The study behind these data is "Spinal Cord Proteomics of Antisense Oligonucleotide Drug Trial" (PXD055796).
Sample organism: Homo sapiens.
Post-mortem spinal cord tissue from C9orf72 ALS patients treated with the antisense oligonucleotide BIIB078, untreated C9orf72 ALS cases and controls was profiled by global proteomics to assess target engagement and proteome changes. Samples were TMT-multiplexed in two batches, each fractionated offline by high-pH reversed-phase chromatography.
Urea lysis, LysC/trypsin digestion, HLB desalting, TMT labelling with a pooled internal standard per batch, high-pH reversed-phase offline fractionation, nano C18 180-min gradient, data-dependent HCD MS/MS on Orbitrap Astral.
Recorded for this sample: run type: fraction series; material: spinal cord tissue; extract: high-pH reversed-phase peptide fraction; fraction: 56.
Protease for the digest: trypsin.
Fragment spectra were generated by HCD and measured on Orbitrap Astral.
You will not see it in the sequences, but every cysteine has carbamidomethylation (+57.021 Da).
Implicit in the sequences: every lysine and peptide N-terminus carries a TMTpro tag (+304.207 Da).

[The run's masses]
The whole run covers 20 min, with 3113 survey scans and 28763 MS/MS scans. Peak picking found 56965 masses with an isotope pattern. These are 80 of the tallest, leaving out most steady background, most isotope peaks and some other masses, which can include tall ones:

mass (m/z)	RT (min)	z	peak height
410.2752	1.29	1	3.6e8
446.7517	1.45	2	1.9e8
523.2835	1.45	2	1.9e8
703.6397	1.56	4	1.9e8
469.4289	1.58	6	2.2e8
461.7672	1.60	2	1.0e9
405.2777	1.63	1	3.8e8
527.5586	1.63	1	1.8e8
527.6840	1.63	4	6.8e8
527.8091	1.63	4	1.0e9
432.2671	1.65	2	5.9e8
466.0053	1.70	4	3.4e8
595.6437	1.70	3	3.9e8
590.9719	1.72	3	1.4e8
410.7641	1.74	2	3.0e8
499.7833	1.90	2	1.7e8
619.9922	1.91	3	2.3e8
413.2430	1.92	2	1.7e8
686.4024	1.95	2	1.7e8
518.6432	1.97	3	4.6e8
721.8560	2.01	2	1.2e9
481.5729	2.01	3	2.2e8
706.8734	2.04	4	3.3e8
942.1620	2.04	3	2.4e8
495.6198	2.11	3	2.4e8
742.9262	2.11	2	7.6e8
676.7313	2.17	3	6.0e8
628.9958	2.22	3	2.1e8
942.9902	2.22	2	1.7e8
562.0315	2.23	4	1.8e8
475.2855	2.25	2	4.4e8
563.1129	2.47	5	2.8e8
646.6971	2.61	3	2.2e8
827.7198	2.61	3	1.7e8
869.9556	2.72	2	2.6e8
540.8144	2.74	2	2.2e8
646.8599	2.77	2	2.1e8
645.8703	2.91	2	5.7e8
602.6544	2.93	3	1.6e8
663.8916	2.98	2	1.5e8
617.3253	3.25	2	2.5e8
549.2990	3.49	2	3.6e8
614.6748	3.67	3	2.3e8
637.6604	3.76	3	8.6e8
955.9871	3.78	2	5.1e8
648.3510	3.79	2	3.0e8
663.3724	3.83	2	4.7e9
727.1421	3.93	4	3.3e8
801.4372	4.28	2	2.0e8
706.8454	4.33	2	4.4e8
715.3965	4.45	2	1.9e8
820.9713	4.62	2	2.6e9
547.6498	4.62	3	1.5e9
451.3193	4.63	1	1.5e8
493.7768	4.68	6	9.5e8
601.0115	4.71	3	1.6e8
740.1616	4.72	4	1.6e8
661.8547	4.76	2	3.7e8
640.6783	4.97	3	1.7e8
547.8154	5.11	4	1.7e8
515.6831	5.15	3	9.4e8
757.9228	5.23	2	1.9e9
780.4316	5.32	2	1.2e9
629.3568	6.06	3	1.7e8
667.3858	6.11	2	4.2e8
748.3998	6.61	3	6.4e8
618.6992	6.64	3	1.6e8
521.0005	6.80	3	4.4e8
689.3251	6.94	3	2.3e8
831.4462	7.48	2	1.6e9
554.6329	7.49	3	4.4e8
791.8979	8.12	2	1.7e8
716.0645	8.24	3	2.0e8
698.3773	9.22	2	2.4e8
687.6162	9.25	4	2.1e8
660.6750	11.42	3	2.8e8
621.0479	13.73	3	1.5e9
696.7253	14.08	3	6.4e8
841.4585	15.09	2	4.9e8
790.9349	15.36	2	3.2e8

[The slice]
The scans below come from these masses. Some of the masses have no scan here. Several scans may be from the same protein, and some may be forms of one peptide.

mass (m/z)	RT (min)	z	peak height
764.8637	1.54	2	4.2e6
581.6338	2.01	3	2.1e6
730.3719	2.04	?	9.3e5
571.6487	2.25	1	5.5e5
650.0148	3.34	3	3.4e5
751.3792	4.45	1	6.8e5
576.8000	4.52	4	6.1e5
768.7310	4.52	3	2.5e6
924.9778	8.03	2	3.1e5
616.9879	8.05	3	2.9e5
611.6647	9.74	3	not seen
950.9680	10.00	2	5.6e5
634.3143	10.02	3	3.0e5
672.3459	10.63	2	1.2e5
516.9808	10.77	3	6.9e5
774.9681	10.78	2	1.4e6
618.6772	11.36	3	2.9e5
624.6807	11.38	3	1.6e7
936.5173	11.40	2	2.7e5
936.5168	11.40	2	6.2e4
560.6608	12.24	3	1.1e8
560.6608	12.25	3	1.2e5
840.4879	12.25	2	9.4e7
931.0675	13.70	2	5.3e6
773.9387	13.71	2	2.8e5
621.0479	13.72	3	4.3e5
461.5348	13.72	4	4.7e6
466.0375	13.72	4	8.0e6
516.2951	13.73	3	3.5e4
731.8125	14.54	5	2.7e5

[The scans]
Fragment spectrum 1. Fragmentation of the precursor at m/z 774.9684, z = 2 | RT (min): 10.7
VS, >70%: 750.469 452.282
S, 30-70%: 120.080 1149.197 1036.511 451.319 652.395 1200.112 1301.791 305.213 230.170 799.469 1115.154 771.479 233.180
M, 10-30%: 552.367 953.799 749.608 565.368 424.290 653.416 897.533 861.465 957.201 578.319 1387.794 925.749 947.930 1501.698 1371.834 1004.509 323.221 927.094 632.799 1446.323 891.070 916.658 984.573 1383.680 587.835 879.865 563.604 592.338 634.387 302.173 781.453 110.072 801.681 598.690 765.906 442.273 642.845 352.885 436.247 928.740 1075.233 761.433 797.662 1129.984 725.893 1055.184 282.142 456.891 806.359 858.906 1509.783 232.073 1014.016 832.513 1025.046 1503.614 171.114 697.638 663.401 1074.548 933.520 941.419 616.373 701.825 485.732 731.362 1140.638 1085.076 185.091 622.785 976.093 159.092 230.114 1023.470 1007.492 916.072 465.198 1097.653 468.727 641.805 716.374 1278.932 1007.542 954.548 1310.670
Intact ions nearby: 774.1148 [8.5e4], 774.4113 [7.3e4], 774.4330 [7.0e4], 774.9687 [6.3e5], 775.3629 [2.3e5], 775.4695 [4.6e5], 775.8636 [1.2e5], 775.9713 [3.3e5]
Annotation: imm. F at 120.080, intact tag at 305.213, a1 at 424.290, y1 at 451.319, b1 at 452.282, y2 at 552.367, b2 at 565.368, b3-H2O at 634.387, b3 at 652.395, y3 at 653.416, y4 at 750.469, b4-H2O at 781.453, b4 at 799.469, y5 at 897.533, y6 at 984.573, y7 at 1097.653
Interpretation: FLSFPTTK [99%]

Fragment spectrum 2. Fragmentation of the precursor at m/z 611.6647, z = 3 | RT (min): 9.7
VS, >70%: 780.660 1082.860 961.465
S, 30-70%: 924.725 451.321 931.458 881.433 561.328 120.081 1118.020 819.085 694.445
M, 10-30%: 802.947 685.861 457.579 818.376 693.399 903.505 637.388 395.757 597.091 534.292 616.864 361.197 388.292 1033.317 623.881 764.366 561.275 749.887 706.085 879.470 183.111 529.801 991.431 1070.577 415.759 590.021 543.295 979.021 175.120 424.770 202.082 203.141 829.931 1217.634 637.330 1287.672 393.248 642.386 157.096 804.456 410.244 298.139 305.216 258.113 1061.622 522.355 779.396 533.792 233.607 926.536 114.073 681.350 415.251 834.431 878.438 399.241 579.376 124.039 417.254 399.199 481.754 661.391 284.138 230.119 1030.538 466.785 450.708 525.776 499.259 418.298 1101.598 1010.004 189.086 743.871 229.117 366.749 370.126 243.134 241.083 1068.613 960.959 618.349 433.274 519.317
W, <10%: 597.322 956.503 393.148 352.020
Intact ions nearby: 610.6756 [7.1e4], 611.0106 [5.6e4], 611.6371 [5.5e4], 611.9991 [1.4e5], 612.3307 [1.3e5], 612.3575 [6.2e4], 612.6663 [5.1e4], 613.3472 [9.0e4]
Annotation: y1 at 175.120, intact tag at 305.216, y2 at 361.197, b1 at 433.274, y4 at 561.275, b2 at 561.328, y6 at 818.376, y7 at 931.458, y8 at 1030.538
Interpretation: QQLEVLEQEAWR [90%]

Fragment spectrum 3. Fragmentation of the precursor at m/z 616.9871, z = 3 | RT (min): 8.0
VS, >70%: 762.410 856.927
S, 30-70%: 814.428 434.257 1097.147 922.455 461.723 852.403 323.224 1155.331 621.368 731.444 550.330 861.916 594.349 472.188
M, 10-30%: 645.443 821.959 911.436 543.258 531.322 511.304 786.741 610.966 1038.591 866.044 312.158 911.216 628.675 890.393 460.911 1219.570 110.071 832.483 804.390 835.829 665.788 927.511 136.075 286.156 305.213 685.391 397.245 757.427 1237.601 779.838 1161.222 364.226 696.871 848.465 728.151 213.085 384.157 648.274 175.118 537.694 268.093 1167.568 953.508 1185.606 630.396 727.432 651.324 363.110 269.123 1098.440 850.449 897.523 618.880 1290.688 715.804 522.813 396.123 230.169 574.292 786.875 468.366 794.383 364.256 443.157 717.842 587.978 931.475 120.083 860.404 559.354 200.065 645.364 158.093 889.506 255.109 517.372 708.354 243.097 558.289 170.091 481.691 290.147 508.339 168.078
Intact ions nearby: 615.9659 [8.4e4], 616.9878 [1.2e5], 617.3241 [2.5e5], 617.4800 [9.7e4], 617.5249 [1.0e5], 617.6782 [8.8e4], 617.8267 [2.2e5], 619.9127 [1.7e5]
Annotation: imm. Y at 136.075, y1-NH3 at 158.093, y1 at 175.118, intact tag at 305.213, int PDV at 312.158, b1 at 434.257, y7^2 at 461.723, int CPDV at 472.188, y4 at 550.330, y11-NH3^2 at 651.324, b4 at 685.391, y12^2 at 708.354, y6 at 762.410, b5 at 814.428, y7 at 922.455, b6 at 927.511
Interpretation: EPPGELCPDVLYR [99%]

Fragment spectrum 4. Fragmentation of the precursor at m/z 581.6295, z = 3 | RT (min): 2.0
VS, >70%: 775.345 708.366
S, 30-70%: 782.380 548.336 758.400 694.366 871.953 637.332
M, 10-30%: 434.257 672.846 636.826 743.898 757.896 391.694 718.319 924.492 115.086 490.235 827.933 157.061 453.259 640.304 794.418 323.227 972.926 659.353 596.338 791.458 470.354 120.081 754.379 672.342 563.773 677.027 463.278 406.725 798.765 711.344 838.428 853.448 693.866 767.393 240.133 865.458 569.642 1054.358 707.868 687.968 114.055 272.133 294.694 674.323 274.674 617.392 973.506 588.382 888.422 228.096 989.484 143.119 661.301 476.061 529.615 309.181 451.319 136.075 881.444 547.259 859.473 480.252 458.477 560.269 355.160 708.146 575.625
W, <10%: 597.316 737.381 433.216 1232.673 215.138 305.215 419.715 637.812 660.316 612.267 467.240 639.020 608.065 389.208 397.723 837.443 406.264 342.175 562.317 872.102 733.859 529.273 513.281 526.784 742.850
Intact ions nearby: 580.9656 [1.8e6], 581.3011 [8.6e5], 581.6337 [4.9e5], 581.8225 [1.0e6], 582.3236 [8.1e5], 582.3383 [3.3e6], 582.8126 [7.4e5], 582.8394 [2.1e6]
Annotation: imm. Y at 136.075, y3-NH3 at 272.133, intact tag at 305.215, a1 at 406.264, y5 at 433.216, b1 at 434.257, y6 at 490.235, y7 at 547.259, p-NH3^3 at 575.625, b2 at 597.316, y9 at 661.301, y10 at 718.319, y11 at 775.345, b4-NH3 at 837.443, y12 at 888.422, y13 at 989.484
Interpretation: EYRTLGGGGGGGSGGR via the M+1 peak [90%]

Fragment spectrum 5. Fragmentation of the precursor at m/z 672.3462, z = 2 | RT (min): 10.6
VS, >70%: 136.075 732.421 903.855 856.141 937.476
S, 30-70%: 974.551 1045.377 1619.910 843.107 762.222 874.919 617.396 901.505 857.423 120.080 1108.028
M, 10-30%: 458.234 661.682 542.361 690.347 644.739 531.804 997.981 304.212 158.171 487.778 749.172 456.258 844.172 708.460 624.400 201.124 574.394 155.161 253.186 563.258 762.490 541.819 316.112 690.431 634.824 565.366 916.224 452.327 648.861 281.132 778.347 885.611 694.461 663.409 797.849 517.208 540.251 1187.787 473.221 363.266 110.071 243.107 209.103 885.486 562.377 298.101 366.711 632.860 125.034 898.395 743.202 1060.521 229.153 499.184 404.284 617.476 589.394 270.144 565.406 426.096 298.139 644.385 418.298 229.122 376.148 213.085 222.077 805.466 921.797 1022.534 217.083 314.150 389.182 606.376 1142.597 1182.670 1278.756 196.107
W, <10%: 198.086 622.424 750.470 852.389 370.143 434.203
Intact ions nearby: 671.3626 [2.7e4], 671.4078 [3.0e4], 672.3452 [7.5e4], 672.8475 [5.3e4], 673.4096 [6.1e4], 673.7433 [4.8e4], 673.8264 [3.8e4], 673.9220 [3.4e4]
Annotation: imm. Y at 136.075, y3 at 370.143, b1 at 418.298, y4 at 499.184, a3 at 589.394, b3 at 617.396, b4 at 732.421, b6 at 974.551
Interpretation: IAQDLEMYG [70%]

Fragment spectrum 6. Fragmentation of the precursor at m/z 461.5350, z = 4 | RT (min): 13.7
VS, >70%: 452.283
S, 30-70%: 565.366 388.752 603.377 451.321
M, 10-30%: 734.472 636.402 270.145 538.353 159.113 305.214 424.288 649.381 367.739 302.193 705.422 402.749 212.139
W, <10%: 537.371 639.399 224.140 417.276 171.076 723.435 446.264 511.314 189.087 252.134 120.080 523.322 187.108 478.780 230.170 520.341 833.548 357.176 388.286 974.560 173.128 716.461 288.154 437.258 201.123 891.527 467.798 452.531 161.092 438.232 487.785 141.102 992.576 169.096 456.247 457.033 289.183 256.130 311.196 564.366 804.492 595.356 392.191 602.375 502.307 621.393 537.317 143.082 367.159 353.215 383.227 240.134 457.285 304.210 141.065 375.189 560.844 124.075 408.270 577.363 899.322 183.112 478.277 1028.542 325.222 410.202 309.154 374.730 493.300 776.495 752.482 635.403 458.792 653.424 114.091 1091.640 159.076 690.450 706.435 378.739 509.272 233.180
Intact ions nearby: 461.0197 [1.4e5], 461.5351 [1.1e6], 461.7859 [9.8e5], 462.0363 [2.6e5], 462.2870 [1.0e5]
Annotation: nothing assigned
Interpretation: unidentified

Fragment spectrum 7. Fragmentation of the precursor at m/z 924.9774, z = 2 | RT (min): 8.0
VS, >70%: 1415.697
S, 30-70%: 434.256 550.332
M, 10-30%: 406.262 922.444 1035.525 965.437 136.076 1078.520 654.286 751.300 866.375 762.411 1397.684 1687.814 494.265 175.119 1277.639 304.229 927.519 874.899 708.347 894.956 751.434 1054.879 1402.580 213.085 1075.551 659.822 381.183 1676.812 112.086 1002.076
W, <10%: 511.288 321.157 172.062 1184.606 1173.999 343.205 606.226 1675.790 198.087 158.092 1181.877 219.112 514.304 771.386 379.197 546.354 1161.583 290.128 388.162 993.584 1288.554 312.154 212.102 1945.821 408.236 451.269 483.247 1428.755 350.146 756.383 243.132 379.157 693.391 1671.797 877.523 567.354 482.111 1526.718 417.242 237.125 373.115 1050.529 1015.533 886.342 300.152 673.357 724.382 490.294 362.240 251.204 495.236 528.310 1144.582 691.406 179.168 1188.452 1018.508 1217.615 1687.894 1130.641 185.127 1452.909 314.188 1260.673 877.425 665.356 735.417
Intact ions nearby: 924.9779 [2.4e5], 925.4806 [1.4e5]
The same neutral mass as scan 3, at another charge and at about the same time. Recurring here: scan 3's b1, b6, y1, y4, y6, y7 and y12^2.
Annotation: imm. R-NH3 at 112.086, imm. Y at 136.076, y1-NH3 at 158.092, y1 at 175.119, int GEL at 300.152, int PDV at 312.154, y2-NH3 at 321.157, int CPD at 373.115, a1 at 406.262, b1 at 434.256, y3 at 451.269, y4 at 550.332, int PPGELC at 654.286, y11^2 at 659.822, y5 at 665.356, y12^2 at 708.347, y6 at 762.411, y7 at 922.444, b6 at 927.519, y8-NH3 at 1018.508, y8 at 1035.525, b8 at 1184.606, y12-H2O at 1397.684, y12 at 1415.697
Interpretation: EPPGELCPDVLYR [99%]

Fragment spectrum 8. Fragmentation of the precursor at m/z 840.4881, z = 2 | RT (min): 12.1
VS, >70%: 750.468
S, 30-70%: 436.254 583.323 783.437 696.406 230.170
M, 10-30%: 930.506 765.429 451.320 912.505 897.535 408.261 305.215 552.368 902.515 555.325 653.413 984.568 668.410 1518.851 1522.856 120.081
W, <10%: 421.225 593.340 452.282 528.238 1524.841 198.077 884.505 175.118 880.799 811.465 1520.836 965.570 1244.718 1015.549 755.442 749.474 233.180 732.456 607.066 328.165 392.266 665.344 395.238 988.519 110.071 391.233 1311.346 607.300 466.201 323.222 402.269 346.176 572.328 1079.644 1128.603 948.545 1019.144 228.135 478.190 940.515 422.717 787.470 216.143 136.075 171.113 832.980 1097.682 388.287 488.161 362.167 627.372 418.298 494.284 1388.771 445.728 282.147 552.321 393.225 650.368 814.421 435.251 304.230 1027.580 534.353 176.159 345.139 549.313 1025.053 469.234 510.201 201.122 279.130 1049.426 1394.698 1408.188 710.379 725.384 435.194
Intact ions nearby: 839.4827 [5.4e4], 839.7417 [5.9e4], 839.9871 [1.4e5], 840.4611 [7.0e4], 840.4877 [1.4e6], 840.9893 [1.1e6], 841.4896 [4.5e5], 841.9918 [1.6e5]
Against scan 1, the neutral mass is about 131.04 Da heavier. Shared peaks include that scan's y1, y2, y3, y4, y5 and y6. Moved by the same mass: scan 1's b1 to 583.323 (b2 here), b2 to 696.406 (b3 here), b3 to 783.437 (b4 here), b4 to 930.506 (b5 here).
Annotation: imm. F at 120.081, int LS at 201.122, intact tag at 305.215, int FPT-H2O at 328.165, int FPT at 346.176, a1 at 408.261, b1 at 436.254, y1 at 451.320, y2-H2O at 534.353, y2 at 552.368, a2 at 555.325, b2 at 583.323, y3 at 653.413, a3 at 668.410, b3 at 696.406, y4-H2O at 732.456, y4 at 750.468, a4 at 755.442, b4-H2O at 765.429, b4 at 783.437, y5 at 897.535, a5 at 902.515, b5-H2O at 912.505, b5 at 930.506, y6 at 984.568, y7-H2O at 1079.644, b7 at 1128.603, y8 at 1244.718
Interpretation: MFLSFPTTK [99%]

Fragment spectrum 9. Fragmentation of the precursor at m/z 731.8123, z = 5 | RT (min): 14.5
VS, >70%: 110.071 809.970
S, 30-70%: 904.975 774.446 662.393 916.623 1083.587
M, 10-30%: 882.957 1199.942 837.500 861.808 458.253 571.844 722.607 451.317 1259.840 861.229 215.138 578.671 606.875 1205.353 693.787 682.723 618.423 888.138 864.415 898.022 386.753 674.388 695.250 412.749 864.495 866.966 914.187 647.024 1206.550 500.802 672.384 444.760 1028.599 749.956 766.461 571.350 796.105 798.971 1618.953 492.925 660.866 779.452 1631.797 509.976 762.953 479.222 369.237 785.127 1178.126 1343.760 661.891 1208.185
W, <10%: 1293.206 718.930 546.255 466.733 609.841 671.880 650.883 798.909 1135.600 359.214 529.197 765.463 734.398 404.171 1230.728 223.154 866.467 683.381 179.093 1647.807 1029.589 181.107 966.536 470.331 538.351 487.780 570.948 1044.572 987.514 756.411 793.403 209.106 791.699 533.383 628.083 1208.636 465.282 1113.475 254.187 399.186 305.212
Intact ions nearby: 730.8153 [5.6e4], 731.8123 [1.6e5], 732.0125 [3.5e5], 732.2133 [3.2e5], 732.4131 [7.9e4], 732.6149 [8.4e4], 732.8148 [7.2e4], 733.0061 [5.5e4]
Annotation: imm. H at 110.071, intact tag at 305.212, b4-H2O^2 at 369.237, y1 at 451.317, b5^2 at 458.253, y6^2 at 487.780, b7^2 at 571.350, b13^3 at 578.671, b3 at 618.423, y3-NH3 at 662.393, y10^2 at 671.880, y10^2 isotope at 672.384, b10-H2O^2 at 718.930, y18^3 at 734.398, y4 at 766.461, b12^2 at 798.971, y5 at 837.500, y14^2 at 904.975, y23^3 at 914.187, b6 at 1028.599, b17^2 at 1083.587
Interpretation: LLSHCLLVTLAAHLPAEFTPAVHASLDK, carrying a sodium ion in place of a proton (+21.982 Da) at an undetermined site [90%]

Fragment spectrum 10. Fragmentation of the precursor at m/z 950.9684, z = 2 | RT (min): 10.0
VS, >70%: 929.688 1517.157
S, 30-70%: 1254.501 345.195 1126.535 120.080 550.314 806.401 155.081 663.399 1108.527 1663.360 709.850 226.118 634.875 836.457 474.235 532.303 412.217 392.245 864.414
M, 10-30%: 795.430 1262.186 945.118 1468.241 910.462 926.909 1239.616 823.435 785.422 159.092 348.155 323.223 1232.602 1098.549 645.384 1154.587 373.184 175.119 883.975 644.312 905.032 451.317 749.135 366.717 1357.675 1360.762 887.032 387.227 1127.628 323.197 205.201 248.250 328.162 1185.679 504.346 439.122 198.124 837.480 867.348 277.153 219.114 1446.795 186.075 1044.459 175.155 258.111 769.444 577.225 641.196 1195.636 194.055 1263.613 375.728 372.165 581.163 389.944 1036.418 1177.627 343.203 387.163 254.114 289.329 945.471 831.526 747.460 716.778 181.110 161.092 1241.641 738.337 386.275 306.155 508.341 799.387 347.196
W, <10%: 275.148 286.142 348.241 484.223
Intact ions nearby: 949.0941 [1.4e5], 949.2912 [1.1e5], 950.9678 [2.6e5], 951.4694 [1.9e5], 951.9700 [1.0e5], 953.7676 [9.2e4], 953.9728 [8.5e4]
Annotation: imm. F at 120.080, y2 at 161.092, b1 at 392.245, b3-H2O at 532.303, b3 at 550.314, b4-H2O at 645.384, b4 at 663.399, a5 at 795.430, b5 at 823.435, b6 at 910.462, b8-H2O at 1108.527, b8 at 1126.535, b9 at 1239.616
Interpretation: SGTICSSELPGAFEAA [99%]

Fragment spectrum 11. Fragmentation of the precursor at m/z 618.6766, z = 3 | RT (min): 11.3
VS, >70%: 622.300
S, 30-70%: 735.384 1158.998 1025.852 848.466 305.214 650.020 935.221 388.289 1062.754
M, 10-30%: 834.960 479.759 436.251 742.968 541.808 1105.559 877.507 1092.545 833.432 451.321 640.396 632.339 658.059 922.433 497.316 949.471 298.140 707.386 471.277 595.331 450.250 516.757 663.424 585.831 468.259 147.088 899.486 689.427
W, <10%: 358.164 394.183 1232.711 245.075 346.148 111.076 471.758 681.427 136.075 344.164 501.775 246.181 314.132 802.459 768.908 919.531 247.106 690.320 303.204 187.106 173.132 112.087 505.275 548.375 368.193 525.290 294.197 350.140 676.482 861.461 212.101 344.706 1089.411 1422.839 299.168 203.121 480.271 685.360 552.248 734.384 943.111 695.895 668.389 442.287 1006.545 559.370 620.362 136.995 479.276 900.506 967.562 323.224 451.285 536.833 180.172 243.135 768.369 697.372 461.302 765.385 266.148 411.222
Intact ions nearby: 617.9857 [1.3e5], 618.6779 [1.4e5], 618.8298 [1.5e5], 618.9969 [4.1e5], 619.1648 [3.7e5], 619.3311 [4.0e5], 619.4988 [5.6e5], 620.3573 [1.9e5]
Annotation: intact tag at 305.214, y1 at 451.321, a2 at 479.276, b3 at 622.300, y3 at 681.427, a4 at 707.386, b4 at 735.384, b5 at 848.466, y5 at 877.507, y6 at 1006.545, y8 at 1232.711
Interpretation: DSDIIED[-18.0106]VMVK [50%]

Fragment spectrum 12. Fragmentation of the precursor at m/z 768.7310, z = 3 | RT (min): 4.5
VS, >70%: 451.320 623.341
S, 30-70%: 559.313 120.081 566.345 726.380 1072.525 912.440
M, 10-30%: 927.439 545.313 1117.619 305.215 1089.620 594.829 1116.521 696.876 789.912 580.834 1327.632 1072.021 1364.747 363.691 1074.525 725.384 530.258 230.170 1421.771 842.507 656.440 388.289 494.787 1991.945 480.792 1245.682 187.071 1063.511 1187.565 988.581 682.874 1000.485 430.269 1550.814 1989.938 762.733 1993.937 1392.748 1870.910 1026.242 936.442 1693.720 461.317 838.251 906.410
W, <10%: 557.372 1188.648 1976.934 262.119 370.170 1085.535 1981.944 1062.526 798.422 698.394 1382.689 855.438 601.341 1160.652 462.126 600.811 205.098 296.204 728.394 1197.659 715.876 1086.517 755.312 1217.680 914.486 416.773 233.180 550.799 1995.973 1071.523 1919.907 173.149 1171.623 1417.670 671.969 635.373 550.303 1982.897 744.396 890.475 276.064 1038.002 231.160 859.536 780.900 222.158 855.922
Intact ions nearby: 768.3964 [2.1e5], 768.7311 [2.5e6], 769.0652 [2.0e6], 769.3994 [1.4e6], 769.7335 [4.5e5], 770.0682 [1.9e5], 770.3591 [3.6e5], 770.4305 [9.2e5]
Annotation: imm. F at 120.081, int GE at 187.071, int GF at 205.098, b1^2 at 231.160, int GFG at 262.119, int CD at 276.064, intact tag at 305.215, y3^2 at 363.691, b5^2 at 430.269, y1 at 451.320, b1 at 461.317, int GECD at 462.126, b6^2 at 494.787, y6^2 at 530.258, b7-H2O^2 at 550.303, b7-NH3^2 at 550.799, b2-NH3 at 557.372, b7^2 at 559.313, y2 at 566.345, b8^2 at 594.829, b9^2 at 623.341, b3-NH3 at 656.440, b10^2 at 696.876, b11^2 at 725.384, y3 at 726.380, p-H2O^3 at 762.733, b12-H2O^2 at 780.900, b12^2 at 789.912, b5-NH3 at 842.507, b5 at 859.536, y5 at 912.440, b14^2 at 927.439, b6 at 988.581, a7 at 1089.620, y7 at 1116.521, b7 at 1117.619, a8 at 1160.652, b8-NH3 at 1171.623, y8 at 1187.565, b8 at 1188.648, a9 at 1217.680, b9 at 1245.682, a10 at 1364.747, b10 at 1392.748
Interpretation: RLVGEEEAGFGECDK [99%]

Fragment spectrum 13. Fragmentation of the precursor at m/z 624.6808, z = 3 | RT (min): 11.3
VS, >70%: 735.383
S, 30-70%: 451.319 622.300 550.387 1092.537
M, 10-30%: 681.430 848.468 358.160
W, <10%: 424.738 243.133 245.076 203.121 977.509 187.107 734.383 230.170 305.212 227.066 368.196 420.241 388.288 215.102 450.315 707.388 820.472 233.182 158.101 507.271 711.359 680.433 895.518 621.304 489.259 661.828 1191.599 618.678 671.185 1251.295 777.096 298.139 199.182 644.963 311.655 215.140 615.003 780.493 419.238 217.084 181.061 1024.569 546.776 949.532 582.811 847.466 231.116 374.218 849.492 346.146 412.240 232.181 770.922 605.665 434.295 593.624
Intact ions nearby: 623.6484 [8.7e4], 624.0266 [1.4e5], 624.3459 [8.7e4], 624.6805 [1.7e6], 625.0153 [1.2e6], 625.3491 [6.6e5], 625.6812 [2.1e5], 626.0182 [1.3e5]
Annotation: int DV-CO at 187.107, int VM-CO at 203.121, int DV at 215.102, int IE-CO at 215.140, int ED-H2O at 227.066, int VM at 231.116, int IE at 243.133, int ED at 245.076, intact tag at 305.212, int IED at 358.160, b1 at 420.241, y1-NH3 at 434.295, y1 at 451.319, b2-H2O at 489.259, b2 at 507.271, y2 at 550.387, p-H2O^3 at 618.678, b3 at 622.300, y3 at 681.430, a4 at 707.388, b4 at 735.383, y4 at 780.493, a5 at 820.472, b5 at 848.468, y5 at 895.518, b6 at 977.509, y6 at 1024.569, b7 at 1092.537, b8 at 1191.599
Interpretation: DSDIIEDVMVK [99%]

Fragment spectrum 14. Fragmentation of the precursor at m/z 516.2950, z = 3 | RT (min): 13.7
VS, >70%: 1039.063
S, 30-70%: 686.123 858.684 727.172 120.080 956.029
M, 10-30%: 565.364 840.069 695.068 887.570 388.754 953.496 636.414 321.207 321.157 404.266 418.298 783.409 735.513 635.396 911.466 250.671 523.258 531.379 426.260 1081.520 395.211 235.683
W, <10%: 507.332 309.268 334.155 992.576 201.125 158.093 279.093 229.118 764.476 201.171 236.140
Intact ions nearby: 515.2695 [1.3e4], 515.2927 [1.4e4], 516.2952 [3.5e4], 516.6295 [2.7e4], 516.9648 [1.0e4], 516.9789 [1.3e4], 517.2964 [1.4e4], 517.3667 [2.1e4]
Annotation: imm. F at 120.080, y1-NH3 at 158.093, y2-NH3 at 321.157, y3 at 395.211, b1 at 418.298, y4 at 523.258, b2 at 565.364, b3 at 636.414, b4 at 764.476, y6 at 783.409, y7 at 911.466
Interpretation: LFAQLFQGYR [98%]

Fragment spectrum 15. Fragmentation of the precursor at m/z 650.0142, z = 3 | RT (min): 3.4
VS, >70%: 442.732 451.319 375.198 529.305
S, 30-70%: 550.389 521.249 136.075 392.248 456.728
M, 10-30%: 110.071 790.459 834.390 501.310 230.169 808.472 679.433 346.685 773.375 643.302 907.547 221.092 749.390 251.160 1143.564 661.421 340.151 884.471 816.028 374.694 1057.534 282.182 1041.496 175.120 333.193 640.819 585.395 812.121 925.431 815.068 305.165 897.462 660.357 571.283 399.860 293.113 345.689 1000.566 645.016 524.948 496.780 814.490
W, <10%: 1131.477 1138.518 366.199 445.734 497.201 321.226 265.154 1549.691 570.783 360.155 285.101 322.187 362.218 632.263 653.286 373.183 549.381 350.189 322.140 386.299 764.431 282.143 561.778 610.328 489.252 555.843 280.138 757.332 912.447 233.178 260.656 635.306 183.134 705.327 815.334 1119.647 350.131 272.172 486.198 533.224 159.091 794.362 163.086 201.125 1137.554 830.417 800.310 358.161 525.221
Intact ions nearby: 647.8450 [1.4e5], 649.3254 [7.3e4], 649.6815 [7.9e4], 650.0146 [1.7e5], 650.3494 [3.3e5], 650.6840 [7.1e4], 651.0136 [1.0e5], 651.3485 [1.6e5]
Annotation: imm. H at 110.071, imm. Y at 136.075, int YG at 221.092, b2^2 at 265.154, int YE at 293.113, int EVE-H2O at 340.151, b3^2 at 346.685, int GYE at 350.131, int EVE at 358.161, b4-H2O^2 at 366.199, b4^2 at 375.198, b1 at 392.248, y1 at 451.319, b5^2 at 456.728, a2 at 501.310, b6^2 at 521.249, b2 at 529.305, y2 at 550.389, b7-H2O^2 at 561.778, b7^2 at 570.783, b7^2 isotope at 571.283, b8^2 at 635.306, y3-H2O at 661.421, y3 at 679.433, b4 at 749.390, y4-H2O at 790.459, y4 at 808.472, y5 at 907.547, b5 at 912.447, b6 at 1041.496
Interpretation: SHYGYEVEEVK [99%]

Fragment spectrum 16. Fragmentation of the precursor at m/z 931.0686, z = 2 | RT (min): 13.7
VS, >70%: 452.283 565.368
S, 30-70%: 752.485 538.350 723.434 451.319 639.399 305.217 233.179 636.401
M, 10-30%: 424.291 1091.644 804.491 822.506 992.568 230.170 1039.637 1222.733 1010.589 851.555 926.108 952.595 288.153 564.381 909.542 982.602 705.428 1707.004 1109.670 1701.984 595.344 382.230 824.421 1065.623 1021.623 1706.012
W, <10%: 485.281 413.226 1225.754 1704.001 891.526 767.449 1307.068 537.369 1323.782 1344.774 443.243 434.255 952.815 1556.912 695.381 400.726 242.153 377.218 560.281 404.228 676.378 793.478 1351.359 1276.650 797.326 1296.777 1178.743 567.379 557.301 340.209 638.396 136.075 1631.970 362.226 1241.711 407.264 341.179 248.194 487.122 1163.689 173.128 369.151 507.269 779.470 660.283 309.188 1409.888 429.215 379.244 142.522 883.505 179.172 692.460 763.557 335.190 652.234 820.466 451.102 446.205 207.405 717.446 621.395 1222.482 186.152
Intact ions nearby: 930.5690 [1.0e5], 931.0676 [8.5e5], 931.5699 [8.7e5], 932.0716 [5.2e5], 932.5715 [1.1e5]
Annotation: int VST at 288.153, intact tag at 305.217, a1 at 424.291, y1 at 451.319, b1 at 452.283, a2 at 537.369, y2 at 538.350, b2 at 565.368, y3-H2O at 621.395, b3 at 636.401, y3 at 639.399, y11^2 at 705.428, b4 at 723.434, y4 at 752.485, b5-H2O at 804.491, b5 at 822.506, y5 at 851.555, b6-H2O at 891.526, b6 at 909.542, y6 at 952.595, b7-H2O at 992.568, b7 at 1010.589, y7-H2O at 1021.623, y7 at 1039.637, b8-H2O at 1091.644, b8 at 1109.670, b9 at 1222.733, y9 at 1225.754, y10 at 1296.777, b10 at 1323.782
Interpretation: FLASVSTVLTSK [99%]

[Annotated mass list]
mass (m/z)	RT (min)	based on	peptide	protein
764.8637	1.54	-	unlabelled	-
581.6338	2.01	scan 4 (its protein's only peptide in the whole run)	EYRTLGGGGGGGSGGR via the M+1 peak	SRCIN1 (rests on one peptide)
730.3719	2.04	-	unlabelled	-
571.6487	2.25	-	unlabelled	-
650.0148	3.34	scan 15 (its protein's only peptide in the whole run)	SHYGYEVEEVK	IFT172 (rests on one peptide)
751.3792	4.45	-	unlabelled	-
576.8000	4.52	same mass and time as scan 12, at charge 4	RLVGEEEAGFGECDK	ENDOD1
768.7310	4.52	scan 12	RLVGEEEAGFGECDK	ENDOD1
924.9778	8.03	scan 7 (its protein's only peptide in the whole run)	EPPGELCPDVLYR	MSTO1 (rests on one peptide)
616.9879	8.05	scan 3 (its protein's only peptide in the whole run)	EPPGELCPDVLYR	MSTO1 (rests on one peptide)
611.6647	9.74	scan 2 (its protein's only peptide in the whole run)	QQLEVLEQEAWR	CEP250 (rests on one peptide)
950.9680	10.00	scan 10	SGTICSSELPGAFEAA	CAPNS1
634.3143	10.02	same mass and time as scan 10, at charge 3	SGTICSSELPGAFEAA	CAPNS1
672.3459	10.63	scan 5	IAQDLEMYG (uncertain)	MSN (or a close relative), if the peptide is right
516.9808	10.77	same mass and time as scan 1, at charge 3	FLSFPTTK	HBA1 (or a close relative)
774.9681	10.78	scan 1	FLSFPTTK	HBA1 (or a close relative)
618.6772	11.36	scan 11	DSDIIED[-18.0106]VMVK (uncertain)	ENDOD1, if the peptide is right
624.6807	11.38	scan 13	DSDIIEDVMVK	ENDOD1
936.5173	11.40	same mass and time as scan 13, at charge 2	DSDIIEDVMVK	ENDOD1
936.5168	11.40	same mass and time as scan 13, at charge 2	DSDIIEDVMVK	ENDOD1
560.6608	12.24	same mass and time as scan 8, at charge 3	MFLSFPTTK	HBA1 (or a close relative)
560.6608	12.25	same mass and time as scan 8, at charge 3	MFLSFPTTK	HBA1 (or a close relative)
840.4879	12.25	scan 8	MFLSFPTTK	HBA1 (or a close relative)
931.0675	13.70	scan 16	FLASVSTVLTSK	HBA1 (or a close relative)
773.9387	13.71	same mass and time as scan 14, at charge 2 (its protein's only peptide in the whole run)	LFAQLFQGYR	SBF2 (rests on one peptide)
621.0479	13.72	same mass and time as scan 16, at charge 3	FLASVSTVLTSK	HBA1 (or a close relative)
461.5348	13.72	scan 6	unlabelled	-
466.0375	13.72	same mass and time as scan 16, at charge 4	FLASVSTVLTSK	HBA1 (or a close relative)
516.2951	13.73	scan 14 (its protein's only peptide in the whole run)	LFAQLFQGYR	SBF2 (rests on one peptide)
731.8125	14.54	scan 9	LLSHCLLVTLAAHLPAEFTPAVHASLDK with a sodium ion in place of a proton (+21.982 Da); the site is not settled	HBA1 (or a close relative)

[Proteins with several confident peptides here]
- Scans 1, 8, 9 and 16: 4 peptides of Hemoglobin subunit alpha (HBA1, P69905). These scans cover residues 33-41 and 101-140 of its 142 residues.
- Scans 12 and 13: 2 peptides of Endonuclease domain-containing 1 protein (ENDOD1, O94919). These scans cover residues 22-36 and 242-252 of its 500 residues. Scan 11 may belong here too.